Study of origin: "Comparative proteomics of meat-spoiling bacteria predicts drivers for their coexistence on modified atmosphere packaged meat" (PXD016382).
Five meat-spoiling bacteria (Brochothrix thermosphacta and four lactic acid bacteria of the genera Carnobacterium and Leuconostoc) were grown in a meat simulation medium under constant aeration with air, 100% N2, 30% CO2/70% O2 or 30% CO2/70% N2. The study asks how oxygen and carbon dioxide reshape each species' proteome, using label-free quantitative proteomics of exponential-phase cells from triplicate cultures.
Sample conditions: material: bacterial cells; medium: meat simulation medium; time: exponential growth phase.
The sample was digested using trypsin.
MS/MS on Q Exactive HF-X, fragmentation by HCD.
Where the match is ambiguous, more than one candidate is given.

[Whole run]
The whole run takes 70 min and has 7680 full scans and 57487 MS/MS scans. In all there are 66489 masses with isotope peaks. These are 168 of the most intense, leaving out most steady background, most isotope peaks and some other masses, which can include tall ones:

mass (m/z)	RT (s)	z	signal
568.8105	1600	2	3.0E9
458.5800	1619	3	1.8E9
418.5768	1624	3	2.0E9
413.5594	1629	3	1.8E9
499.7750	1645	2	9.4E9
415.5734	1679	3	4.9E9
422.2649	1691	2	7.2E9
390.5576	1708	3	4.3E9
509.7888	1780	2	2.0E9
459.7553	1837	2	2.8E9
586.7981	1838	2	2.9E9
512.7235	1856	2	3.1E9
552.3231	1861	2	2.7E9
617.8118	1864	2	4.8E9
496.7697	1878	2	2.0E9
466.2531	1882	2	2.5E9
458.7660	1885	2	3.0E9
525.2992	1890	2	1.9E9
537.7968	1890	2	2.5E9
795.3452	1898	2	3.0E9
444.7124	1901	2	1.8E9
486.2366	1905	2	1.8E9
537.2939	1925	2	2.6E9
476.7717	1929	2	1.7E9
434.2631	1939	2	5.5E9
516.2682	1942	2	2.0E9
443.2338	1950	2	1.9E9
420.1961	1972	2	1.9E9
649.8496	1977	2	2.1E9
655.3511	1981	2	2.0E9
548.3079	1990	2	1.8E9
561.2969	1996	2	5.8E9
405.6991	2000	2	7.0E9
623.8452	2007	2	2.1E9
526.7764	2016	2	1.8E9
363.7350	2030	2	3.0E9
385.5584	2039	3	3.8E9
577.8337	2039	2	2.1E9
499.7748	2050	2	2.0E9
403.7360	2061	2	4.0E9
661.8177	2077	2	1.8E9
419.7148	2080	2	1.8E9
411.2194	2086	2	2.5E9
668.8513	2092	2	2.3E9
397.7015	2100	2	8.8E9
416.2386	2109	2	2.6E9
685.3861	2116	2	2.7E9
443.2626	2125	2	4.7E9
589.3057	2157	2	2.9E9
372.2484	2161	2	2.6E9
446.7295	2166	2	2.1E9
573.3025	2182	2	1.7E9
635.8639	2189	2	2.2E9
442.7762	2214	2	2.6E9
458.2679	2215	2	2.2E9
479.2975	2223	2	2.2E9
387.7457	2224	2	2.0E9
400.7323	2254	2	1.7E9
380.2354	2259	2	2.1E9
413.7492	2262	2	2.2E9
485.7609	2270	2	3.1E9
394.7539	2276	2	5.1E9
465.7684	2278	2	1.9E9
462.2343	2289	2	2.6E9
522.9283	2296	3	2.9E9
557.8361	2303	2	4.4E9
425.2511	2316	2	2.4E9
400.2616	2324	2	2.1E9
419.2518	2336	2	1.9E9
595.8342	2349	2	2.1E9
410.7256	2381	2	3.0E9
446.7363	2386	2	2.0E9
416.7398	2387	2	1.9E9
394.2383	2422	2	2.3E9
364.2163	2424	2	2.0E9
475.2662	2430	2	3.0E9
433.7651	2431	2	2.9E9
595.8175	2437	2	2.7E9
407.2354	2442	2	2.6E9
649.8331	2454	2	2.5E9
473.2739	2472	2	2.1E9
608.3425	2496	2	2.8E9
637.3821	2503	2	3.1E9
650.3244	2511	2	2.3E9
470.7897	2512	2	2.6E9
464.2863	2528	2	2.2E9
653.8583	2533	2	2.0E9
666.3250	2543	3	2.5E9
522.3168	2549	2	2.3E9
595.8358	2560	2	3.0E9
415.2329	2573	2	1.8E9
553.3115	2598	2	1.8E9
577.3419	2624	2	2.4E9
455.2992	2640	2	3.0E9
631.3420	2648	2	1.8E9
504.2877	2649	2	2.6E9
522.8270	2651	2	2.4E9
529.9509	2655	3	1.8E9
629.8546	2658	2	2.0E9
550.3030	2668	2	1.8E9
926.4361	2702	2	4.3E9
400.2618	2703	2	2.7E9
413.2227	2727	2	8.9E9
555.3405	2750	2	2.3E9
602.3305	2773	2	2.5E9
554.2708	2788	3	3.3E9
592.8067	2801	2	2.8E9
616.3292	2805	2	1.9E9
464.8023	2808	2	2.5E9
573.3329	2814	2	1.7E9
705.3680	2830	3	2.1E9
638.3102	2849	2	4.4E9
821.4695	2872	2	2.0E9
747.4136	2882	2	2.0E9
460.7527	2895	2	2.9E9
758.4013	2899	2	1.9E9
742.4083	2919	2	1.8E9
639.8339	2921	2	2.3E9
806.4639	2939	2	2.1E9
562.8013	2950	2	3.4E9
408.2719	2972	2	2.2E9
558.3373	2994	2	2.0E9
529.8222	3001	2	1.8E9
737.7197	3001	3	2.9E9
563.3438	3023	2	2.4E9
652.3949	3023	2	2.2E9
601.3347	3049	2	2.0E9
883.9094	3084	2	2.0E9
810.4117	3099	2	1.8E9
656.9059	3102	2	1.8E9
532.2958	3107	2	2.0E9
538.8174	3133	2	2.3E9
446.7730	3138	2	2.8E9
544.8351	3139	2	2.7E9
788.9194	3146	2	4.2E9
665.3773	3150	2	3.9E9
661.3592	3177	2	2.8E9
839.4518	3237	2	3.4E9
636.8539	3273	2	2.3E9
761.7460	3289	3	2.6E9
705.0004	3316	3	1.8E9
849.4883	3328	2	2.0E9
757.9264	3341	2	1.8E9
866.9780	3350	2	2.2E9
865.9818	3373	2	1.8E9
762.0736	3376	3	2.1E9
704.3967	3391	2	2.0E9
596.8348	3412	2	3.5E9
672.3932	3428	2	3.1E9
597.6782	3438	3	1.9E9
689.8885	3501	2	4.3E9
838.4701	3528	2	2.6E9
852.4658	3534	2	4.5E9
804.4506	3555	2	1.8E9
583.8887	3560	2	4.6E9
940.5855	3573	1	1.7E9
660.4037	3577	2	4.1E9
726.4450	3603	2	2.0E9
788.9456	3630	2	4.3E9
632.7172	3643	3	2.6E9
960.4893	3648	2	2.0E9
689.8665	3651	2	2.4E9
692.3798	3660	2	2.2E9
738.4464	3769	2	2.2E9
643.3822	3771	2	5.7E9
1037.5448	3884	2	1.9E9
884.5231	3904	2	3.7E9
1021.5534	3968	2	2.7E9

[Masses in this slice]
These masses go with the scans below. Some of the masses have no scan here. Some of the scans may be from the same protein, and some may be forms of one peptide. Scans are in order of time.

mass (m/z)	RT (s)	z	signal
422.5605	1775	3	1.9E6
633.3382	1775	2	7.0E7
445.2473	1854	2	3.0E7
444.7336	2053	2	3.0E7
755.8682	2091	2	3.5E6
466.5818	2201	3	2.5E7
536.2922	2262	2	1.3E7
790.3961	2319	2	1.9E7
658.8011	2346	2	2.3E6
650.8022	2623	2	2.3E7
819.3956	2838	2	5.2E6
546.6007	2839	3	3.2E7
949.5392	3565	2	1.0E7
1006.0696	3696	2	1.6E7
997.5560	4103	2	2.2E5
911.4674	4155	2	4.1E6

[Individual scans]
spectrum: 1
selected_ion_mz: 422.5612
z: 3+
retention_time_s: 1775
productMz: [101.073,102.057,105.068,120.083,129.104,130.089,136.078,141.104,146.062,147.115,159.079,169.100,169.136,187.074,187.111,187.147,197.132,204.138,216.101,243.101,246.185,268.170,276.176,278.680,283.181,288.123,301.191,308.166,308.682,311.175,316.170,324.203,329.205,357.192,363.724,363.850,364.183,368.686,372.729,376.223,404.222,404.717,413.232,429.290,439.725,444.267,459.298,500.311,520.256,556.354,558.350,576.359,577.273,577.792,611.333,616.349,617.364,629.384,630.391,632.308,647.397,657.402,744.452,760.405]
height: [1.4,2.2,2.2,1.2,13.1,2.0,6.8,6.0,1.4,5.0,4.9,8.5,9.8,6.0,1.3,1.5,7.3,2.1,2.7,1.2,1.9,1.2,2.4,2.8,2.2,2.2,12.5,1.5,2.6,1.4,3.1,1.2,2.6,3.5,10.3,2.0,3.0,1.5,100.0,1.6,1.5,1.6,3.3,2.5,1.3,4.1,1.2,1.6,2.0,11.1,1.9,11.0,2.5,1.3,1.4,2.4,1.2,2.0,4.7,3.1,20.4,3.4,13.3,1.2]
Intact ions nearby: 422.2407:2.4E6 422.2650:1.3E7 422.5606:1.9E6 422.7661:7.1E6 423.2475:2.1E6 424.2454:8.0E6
Fragment assignments: imm(Q) (101.073), imm(E) (102.057), y1-H2O (129.104), y1-NH3 (130.089), imm(Y) (136.078), y1 (147.115), b3 (357.192), y3 (376.223), b4 (520.256), y5 (617.364)
What it could be: {"RAEYEQLTQK": "good"}
Further peaks fit a co-eluting peptide: VPAFKPGK, 2+, precursor 422.26. Ions: b2 (197.132), y2 (204.138), b3 (268.170), y3 (301.191), y5 (576.359), y6 (647.397), y7 (744.452)

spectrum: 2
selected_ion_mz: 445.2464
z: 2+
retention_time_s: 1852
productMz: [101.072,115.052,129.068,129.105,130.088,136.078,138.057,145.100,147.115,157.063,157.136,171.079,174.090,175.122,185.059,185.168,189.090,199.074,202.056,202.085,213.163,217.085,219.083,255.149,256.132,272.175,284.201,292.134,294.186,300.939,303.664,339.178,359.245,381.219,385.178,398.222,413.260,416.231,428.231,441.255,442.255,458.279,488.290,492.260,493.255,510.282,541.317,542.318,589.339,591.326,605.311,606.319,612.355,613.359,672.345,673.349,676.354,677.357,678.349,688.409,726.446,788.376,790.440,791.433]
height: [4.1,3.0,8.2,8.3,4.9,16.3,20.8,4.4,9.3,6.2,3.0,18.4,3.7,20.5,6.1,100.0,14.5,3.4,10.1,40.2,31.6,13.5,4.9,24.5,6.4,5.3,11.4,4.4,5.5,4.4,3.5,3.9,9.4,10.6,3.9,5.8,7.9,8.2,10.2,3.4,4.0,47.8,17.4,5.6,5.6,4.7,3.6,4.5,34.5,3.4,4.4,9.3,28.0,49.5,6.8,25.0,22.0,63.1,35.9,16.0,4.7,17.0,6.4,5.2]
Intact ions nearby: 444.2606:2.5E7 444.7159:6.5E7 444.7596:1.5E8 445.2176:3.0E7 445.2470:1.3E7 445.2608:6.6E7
Fragment assignments: a2 (174.090), y1 (175.122), b2-NH3 (185.059), b2 (202.085), y3 (359.245), b4-NH3 (385.178), y4 (488.290), y5 (589.339), y6 (688.409)
What it could be: {"SNVTEAIR": "firm"}

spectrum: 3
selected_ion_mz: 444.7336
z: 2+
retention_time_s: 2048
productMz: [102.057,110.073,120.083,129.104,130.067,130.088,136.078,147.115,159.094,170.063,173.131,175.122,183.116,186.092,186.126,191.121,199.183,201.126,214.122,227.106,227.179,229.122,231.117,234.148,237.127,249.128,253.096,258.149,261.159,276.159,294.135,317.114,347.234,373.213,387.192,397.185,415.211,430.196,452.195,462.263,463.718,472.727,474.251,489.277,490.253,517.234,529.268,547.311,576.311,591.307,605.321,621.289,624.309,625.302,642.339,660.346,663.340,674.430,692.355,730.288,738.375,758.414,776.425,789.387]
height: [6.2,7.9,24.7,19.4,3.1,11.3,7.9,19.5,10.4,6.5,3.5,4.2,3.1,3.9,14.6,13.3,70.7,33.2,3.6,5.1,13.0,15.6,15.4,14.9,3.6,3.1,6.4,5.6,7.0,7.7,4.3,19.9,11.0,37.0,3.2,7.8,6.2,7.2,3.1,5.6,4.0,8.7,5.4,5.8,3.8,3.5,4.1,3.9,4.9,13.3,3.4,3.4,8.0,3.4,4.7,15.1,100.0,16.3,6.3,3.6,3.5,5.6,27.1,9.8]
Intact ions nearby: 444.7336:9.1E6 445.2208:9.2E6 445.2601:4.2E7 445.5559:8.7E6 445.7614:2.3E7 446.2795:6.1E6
Fragment assignments: imm(E) (102.057), y1-H2O (129.104), y1-NH3 (130.088), y1 (147.115), imm(W) (159.094), a2 (201.126), b2 (229.122), y2-H2O (258.149), y2 (276.159), y3 (373.213), y5-H2O (642.339), y5 (660.346), y6 (789.387)
What it could be: {"VEWTPEK": "firm"}

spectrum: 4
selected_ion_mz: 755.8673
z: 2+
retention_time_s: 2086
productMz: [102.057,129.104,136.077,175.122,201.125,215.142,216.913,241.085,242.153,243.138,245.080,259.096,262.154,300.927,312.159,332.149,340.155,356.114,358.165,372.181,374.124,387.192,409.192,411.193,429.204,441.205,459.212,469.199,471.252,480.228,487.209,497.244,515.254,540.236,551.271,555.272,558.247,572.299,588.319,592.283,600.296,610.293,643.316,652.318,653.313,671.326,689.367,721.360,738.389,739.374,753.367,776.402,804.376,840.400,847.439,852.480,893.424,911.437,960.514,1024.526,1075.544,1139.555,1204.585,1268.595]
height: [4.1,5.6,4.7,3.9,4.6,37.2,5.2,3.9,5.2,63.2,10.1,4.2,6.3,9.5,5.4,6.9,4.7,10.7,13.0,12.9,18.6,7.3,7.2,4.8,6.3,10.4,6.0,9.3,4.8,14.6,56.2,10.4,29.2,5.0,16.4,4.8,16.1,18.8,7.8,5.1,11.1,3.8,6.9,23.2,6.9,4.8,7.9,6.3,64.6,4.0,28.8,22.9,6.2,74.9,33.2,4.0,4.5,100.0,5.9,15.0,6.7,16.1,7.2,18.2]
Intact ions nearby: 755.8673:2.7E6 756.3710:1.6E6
Fragment assignments: imm(E) (102.057), y1 (175.122), a2 (215.142), internal EE-H2O (241.085), b2 (243.138), internal ED (245.080), internal EE (259.096), y2 (262.154), internal EDI-H2O (340.155), internal EED-H2O (356.114), internal EDI (358.165), b3 (372.181), internal EED (374.124), internal DIAS (387.192), y3 (409.192), internal EDIA (429.204), a4 (459.212), b4-H2O (469.199), y4 (480.228), b4 (487.209), y5 (551.271), a5 (572.299), y6-CH4SO (588.319), b5 (600.296), y6 (652.318), y7-CH4SO (689.367), y7 (753.367), y8-CH4SO (776.402), y8 (840.400), y9-CH4SO (847.439), y9-H2O (893.424), y9 (911.437), y10 (1024.526), y11 (1139.555), y12 (1268.595)
What it could be: {"IEEDIASTTAAM(ox)SR": "firm"}

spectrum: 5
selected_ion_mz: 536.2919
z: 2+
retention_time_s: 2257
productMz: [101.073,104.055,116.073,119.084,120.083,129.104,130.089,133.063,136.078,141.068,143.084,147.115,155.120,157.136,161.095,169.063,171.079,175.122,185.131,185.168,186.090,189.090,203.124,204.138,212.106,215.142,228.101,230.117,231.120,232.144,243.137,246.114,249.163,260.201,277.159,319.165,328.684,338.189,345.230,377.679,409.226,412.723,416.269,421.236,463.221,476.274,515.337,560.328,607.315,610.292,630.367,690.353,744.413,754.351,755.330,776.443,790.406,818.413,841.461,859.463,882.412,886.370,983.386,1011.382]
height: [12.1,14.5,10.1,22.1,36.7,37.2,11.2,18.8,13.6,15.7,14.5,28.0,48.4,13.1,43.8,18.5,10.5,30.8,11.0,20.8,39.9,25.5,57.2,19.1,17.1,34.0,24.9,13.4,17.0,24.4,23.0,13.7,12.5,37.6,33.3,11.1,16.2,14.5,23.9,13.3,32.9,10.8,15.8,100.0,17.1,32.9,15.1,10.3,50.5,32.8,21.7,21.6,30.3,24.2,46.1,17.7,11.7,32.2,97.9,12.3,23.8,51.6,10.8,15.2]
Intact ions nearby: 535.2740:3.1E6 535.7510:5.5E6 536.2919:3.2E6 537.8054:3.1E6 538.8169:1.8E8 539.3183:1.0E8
Fragment assignments: imm(Q) (101.073), imm(M) (104.055), y1 (175.122), a2 (203.124), b2 (231.120), y7-NH3 2+ (412.723), y3 (416.269), y7 2+ (421.236), y4 (515.337), y5 (630.367), y6 (744.413), y7 (841.461)
What it could be: {"VMPNDVIQR": "firm"}
Further peaks fit a co-eluting peptide: TSGAM(ox)MMLGR, 2+, precursor 535.75. Ions: b2 (189.090), y2 (232.144), b3 (246.114), y3 (345.230), y4 (476.274), y5 (607.315), y6 (754.351), y8 (882.412)

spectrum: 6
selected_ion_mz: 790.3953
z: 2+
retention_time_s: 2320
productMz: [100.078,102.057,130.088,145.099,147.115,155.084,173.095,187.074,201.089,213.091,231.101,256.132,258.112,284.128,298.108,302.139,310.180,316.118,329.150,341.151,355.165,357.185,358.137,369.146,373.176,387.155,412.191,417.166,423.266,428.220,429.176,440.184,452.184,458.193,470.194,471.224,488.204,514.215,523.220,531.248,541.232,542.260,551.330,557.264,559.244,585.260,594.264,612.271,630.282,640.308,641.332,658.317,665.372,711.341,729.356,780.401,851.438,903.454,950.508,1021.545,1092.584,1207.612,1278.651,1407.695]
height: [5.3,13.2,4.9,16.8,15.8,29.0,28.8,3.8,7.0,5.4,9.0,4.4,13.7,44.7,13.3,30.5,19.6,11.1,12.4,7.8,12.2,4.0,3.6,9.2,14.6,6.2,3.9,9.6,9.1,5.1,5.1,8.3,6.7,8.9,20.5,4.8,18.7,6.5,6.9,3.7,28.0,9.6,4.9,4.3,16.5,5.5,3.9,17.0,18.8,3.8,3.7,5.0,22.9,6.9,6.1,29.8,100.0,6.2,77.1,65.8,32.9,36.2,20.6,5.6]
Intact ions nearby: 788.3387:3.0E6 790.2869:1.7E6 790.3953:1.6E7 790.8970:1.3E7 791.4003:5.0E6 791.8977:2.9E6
Fragment assignments: imm(E) (102.057), y1-NH3 (130.088), a2 (145.099), y1 (147.115), b2-H2O (155.084), b2 (173.095), internal AD (187.074), internal EA (201.089), internal TE-H2O (213.091), internal TE (231.101), internal ADA (258.112), b3-H2O (284.128), internal EAD-H2O (298.108), b3 (302.139), y2 (310.180), internal EAD (316.118), internal ADAA (329.150), b4-H2O (355.165), internal DAAV (357.185), b4 (373.176), internal EADA (387.155), internal TEAD (417.166), y3 (423.266), internal ADNQ (429.176), b5-H2O (470.194), internal DNQL (471.224), b5 (488.204), a6 (531.248), b6-H2O (541.232), y4 (551.330), b6 (559.244), b7-H2O (612.271), b7 (630.282), y5 (665.372), b8-H2O (711.341), b8 (729.356), y6 (780.401), y7 (851.438), y8 (950.508), y9 (1021.545), y10 (1092.584), y11 (1207.612), y12 (1278.651), y13 (1407.695)
What it could be: {"ATEADAAVADNQLYK": "firm"}

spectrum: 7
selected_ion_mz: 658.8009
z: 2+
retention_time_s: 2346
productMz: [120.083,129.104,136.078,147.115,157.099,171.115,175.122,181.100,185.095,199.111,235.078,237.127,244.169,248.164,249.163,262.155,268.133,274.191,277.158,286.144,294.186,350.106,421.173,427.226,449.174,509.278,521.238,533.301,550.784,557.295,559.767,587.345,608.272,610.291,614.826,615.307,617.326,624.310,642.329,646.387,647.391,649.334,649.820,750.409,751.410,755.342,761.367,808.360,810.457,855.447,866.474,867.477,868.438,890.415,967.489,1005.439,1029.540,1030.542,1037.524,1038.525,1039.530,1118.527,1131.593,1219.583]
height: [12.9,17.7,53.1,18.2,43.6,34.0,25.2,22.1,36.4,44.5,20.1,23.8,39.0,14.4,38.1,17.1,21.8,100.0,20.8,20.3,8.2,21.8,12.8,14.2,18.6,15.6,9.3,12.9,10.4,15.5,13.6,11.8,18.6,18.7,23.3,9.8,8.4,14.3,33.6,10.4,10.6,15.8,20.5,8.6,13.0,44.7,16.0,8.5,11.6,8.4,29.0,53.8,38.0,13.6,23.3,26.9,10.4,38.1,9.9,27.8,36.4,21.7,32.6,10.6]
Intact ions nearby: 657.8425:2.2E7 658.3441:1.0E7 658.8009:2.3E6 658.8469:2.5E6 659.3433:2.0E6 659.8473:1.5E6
Fragment assignments: imm(F) (120.083), y1 (175.122), b2 (235.078), y2 (262.155), b3 (350.106), b4 (449.174), y5 (521.238), y6 (608.272), y7 (755.342), y9 (967.489)
What it could be: {"M(ox)SDVIFSGSDSR": "good"}
Further peaks fit a co-eluting peptide: SPTYGYITSTPK, 2+, precursor 657.84. Ions: y1 (147.115), b2 (185.095), y2 (244.169), b3 (286.144), y5 (533.301), y6 (646.387), y8 (866.474), y9 (1029.540)

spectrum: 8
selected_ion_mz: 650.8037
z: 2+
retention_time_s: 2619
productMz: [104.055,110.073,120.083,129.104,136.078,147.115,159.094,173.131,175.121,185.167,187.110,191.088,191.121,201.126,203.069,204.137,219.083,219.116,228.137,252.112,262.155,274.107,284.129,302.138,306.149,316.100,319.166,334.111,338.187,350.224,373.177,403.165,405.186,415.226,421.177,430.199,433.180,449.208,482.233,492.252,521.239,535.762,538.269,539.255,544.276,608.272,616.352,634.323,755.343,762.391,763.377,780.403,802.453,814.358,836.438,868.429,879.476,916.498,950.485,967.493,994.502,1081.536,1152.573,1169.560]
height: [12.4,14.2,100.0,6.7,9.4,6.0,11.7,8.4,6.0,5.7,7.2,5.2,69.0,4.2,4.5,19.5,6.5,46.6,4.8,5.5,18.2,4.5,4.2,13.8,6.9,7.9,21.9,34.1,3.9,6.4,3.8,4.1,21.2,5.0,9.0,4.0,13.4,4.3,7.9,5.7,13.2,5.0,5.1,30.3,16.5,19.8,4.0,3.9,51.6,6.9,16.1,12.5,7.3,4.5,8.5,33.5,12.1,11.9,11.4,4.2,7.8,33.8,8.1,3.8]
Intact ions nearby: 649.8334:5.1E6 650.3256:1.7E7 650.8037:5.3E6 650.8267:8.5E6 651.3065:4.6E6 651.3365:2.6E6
Against scan 7, this peptide measures about 15.99 Da lighter. Shared peaks include scan 7's y1, y2, y5, y6, y7 and y9. Moved by the same mass: that scan's b2 to 219.083, b3 to 334.111, b4 to 433.180.
Fragment assignments: imm(M) (104.055), imm(F) (120.083), y1 (175.121), a2 (191.088), b2 (219.083), y2 (262.155), internal SDV-H2O (284.129), internal SDV (302.138), b3-H2O (316.100), b3 (334.111), a4 (405.186), internal SDVI (415.226), b4 (433.180), y5 (521.239), y6 (608.272), y7 (755.343), y8 (868.429), y9 (967.493), y11 (1169.560)
What it could be: {"MSDVIFSGSDSR": "firm"}

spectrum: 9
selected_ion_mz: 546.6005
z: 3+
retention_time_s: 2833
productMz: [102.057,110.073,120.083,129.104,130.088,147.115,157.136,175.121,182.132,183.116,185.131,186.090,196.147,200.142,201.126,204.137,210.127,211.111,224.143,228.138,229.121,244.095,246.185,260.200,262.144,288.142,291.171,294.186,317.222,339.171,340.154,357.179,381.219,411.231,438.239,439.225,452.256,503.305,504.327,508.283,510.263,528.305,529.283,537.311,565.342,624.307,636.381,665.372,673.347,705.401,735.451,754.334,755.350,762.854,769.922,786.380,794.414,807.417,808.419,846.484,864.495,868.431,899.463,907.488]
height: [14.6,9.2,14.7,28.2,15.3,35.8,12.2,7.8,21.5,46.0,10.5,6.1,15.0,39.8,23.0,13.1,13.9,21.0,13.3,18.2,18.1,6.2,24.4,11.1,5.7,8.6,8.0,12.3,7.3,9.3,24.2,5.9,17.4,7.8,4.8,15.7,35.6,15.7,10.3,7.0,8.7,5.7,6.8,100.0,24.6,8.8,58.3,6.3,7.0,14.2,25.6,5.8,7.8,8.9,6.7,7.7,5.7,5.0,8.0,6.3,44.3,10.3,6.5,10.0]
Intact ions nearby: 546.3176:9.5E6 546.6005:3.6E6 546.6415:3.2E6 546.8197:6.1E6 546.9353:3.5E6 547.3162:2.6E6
Fragment assignments: imm(E) (102.057), imm(H) (110.073), imm(F) (120.083), y1-H2O (129.104), y1-NH3 (130.088), y1 (147.115), a2 (200.142), b2-H2O (210.127), b2-NH3 (211.111), b2 (228.138), y2 (246.185), b3-H2O (339.171), b3-NH3 (340.154), b3 (357.179), y4 (508.283), y12-NH3 2+ (754.334), y12 2+ (762.854), y6 (786.380), y7 (899.463)
What it could be: {"INENMHIYDFDVK": "firm"}
Further peaks fit a co-eluting peptide: QVEVAIASFK, 2+, precursor 546.32. Ions: y2 (294.186), y3 (381.219), y4 (452.256), y5 (565.342), y6 (636.381), y7 (735.451), y8 (864.495)

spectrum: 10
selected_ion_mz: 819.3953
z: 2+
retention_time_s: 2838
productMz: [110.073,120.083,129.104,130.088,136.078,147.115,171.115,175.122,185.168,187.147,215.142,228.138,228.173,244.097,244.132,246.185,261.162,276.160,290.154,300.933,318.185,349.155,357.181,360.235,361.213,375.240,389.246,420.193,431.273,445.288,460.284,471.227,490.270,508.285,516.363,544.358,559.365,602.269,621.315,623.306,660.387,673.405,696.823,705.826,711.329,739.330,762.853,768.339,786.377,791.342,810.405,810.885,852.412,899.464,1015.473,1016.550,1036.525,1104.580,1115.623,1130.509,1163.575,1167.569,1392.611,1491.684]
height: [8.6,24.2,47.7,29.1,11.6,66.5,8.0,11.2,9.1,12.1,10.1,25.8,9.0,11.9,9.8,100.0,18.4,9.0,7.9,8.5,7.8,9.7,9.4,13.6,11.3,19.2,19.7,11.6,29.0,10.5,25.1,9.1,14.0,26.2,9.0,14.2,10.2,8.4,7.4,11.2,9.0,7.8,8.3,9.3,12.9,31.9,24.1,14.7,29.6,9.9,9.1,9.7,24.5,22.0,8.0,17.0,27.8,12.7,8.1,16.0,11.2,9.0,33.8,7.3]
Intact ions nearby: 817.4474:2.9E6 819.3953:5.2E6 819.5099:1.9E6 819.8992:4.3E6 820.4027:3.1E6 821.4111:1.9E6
The same neutral mass as scan 9, at another charge and at about the same time. The peaks in common include that scan's b2, b3, y1, y2, y4, y6, y7 and y12 2+.
Fragment assignments: imm(H) (110.073), imm(F) (120.083), y1-H2O (129.104), y1-NH3 (130.088), imm(Y) (136.078), y1 (147.115), b2 (228.138), y2-H2O (228.173), internal NE (244.097), y2 (246.185), b3 (357.181), y3 (361.213), b4 (471.227), y4-H2O (490.270), y4 (508.285), b5 (602.269), y5 (623.306), y11-H2O 2+ (696.823), y11 2+ (705.826), a6 (711.329), b6 (739.330), y12 2+ (762.853), y6 (786.377), precursor-NH3 2+ (810.885), b7 (852.412), y7 (899.464), b8 (1015.473), y8 (1036.525), b9 (1130.509), y9 (1167.569), b11 (1392.611), b12 (1491.684)
What it could be: {"INENMHIYDFDVK": "firm"}

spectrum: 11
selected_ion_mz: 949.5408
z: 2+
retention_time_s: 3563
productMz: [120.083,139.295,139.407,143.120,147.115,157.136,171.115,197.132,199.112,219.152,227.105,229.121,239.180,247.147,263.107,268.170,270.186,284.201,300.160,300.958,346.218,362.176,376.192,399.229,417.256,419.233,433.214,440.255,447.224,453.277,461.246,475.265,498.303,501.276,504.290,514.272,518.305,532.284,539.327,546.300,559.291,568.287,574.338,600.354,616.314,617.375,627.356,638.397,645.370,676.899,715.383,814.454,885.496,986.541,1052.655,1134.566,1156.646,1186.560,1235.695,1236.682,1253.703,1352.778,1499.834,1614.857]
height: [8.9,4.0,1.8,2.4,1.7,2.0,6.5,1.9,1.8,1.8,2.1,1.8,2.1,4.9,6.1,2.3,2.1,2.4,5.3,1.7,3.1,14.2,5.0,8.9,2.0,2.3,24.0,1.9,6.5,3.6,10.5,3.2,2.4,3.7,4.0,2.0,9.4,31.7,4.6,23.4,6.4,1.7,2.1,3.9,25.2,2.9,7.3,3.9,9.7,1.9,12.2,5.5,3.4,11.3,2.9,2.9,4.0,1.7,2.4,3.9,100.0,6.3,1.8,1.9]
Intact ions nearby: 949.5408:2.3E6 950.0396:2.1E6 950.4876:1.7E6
Fragment assignments: imm(F) (120.083), a2 (143.120), y1 (147.115), b2 (171.115), internal VP (197.132), internal FV-CO (219.152), internal ID (229.121), internal FV (247.147), internal DF (263.107), internal PGI (268.170), internal AVV (270.186), b3 (284.201), internal AID (300.160), internal DFV (362.176), internal IDF (376.192), b4 (399.229), internal PGITA (440.255), internal IDFV (475.265), a5 (518.305), internal PGITAV (539.327), b5 (546.300), y6 (559.291), y7 (616.314), a6 (617.375), y14 2+ (627.356), b6 (645.370), y8 (715.383), y9 (814.454), y10 (885.496), y11 (986.541), y13 (1156.646), y14-H2O (1235.695), y14-NH3 (1236.682), y14 (1253.703), y15 (1352.778), y16 (1499.834)
What it could be: {"VAIDFVPGITAVVGPNGSGK": "firm"}

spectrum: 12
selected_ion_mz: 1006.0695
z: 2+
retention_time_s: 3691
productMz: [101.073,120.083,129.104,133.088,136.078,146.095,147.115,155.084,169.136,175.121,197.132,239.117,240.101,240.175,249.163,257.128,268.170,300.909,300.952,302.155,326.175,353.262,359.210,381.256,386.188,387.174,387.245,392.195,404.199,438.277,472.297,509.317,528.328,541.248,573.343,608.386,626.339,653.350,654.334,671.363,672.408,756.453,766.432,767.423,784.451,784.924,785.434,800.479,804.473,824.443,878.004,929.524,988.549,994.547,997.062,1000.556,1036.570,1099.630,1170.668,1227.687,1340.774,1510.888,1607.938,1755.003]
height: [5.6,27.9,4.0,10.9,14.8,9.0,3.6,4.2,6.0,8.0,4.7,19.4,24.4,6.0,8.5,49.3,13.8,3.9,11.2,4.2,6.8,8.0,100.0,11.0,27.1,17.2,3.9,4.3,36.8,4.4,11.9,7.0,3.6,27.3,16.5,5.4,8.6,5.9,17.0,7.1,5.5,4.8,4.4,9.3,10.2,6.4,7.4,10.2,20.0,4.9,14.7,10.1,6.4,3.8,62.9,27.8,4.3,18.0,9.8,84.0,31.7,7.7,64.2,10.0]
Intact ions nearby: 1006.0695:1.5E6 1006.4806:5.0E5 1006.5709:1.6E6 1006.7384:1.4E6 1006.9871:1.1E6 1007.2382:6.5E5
Fragment assignments: a1 (101.073), imm(F) (120.083), internal PG (155.084), y1 (175.121), b2-H2O (239.117), b2-NH3 (240.101), b2 (257.128), internal PGL (268.170), internal FPG (302.155), y3 (359.210), internal PGLI (381.256), b3-H2O (386.188), b3-NH3 (387.174), b3 (404.199), internal PGLIG (438.277), y4 (472.297), internal PGLIGA (509.317), b5-NH3 (541.248), y5 (573.343), b6-H2O (653.350), b6-NH3 (654.334), b6 (671.363), y6 (672.408), a7 (756.453), b7-H2O (766.432), b7-NH3 (767.423), b7 (784.451), y7 (800.479), y16 2+ (804.473), b8-NH3 (824.443), y17 2+ (878.004), y8 (929.524), b10-NH3 (994.547), precursor-H2O 2+ (997.062), y9 (1000.556), y10 (1099.630), y11 (1170.668), y12 (1227.687), y13 (1340.774), y15 (1510.888), y16 (1607.938), y17 (1755.003)
What it could be: {"QQFPGLIGAVAEQVTIPSR": "firm"}

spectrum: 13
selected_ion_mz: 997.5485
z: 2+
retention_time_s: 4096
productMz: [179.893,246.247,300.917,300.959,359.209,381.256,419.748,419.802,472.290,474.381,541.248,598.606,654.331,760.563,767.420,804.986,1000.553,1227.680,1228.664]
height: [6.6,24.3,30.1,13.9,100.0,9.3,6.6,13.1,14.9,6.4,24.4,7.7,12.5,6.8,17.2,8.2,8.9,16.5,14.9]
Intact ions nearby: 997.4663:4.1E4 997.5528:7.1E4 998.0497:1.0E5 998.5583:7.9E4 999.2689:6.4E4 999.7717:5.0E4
Fragment assignments: y3 (359.209), internal PGLI (381.256), y4 (472.290), b5 (541.248), b6 (654.331), b7 (767.420), y9 (1000.553), y12 (1227.680)
What it could be: {"Q(-nh3)QFPGLIGAVAEQVTIPSR": "speculative", "QQ(-nh3)FPGLIGAVAEQVTIPSR": "speculative"}

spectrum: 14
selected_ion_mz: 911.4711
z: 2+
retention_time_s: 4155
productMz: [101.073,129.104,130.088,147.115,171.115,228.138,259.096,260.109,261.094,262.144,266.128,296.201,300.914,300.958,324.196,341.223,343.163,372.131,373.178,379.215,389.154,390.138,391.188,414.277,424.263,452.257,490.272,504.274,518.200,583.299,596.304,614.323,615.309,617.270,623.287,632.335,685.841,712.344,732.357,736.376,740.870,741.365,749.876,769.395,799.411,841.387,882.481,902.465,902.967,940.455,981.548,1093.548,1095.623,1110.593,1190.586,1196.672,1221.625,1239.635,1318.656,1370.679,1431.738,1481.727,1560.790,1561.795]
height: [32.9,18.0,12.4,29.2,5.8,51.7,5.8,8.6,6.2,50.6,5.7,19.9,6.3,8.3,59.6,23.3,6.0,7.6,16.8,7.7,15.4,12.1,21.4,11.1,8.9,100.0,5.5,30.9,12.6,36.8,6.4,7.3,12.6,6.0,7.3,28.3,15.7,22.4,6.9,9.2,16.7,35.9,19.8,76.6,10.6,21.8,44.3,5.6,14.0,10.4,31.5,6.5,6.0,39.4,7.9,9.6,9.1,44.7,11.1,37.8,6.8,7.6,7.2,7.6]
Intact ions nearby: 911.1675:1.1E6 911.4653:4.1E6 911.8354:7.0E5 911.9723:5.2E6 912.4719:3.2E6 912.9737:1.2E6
Fragment assignments: imm(Q) (101.073), y1-H2O (129.104), y1-NH3 (130.088), y1 (147.115), internal VQ (228.138), internal EE (259.096), internal QM (260.109), internal ME (261.094), y2 (262.144), internal HQ (266.128), a3 (296.201), b3 (324.196), internal LVQ (341.223), internal MEE-H2O (372.131), y3-H2O (373.178), internal IHQ (379.215), internal QME (389.154), internal MEE (390.138), y3 (391.188), a4 (424.263), b4 (452.257), y4 (504.274), internal QMEE (518.200), b5 (583.299), y5-H2O (614.323), y5-NH3 (615.309), y5 (632.335), y11 2+ (685.841), b6 (712.344), y12-H2O 2+ (740.870), y12-NH3 2+ (741.365), y12 2+ (749.876), y6 (769.395), y13 2+ (799.411), b7 (841.387), y7 (882.481), precursor-H2O 2+ (902.465), precursor-NH3 2+ (902.967), b8 (940.455), y8 (981.548), y9 (1110.593), y10-H2O (1221.625), y10 (1239.635), b11 (1318.656), y11 (1370.679), b12 (1431.738), y12-NH3 (1481.727), b13 (1560.790), b13 isotope (1561.795)
What it could be: {"(pyro)-QLVQMEEVIHQLEDK": "firm"}

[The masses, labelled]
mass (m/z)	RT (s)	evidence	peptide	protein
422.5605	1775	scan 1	RAEYEQLTQK	smc
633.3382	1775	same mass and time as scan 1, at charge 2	RAEYEQLTQK	smc
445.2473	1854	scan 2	SNVTEAIR	smc
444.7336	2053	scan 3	VEWTPEK	smc
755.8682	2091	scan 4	IEEDIASTTAAM(ox)SR	smc
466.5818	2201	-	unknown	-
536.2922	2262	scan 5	VMPNDVIQR	smc
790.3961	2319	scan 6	ATEADAAVADNQLYK	smc
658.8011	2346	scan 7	M(ox)SDVIFSGSDSR	smc
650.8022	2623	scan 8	MSDVIFSGSDSR	smc
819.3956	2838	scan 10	INENMHIYDFDVK	smc
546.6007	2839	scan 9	INENMHIYDFDVK	smc
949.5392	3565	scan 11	VAIDFVPGITAVVGPNGSGK	smc
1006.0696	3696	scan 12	QQFPGLIGAVAEQVTIPSR	smc
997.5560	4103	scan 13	Q(-nh3)QFPGLIGAVAEQVTIPSR (only a guess)	smc, if the peptide is right
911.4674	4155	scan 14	(pyro)-QLVQMEEVIHQLEDK	smc

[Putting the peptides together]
- Scans 1, 2, 3, 4, 5, 6, 7, 8, 9, 10, 11, 12 and 14: 11 peptides of Chromosome partition protein Smc (smc, A0A1D2JXC4). These scans cover residues 18-45, 61-72, 371-377, 452-461, 464-478, 515-533, 584-592, 685-699 and 731-757 of its 1187 residues. Scan 13 may belong here too.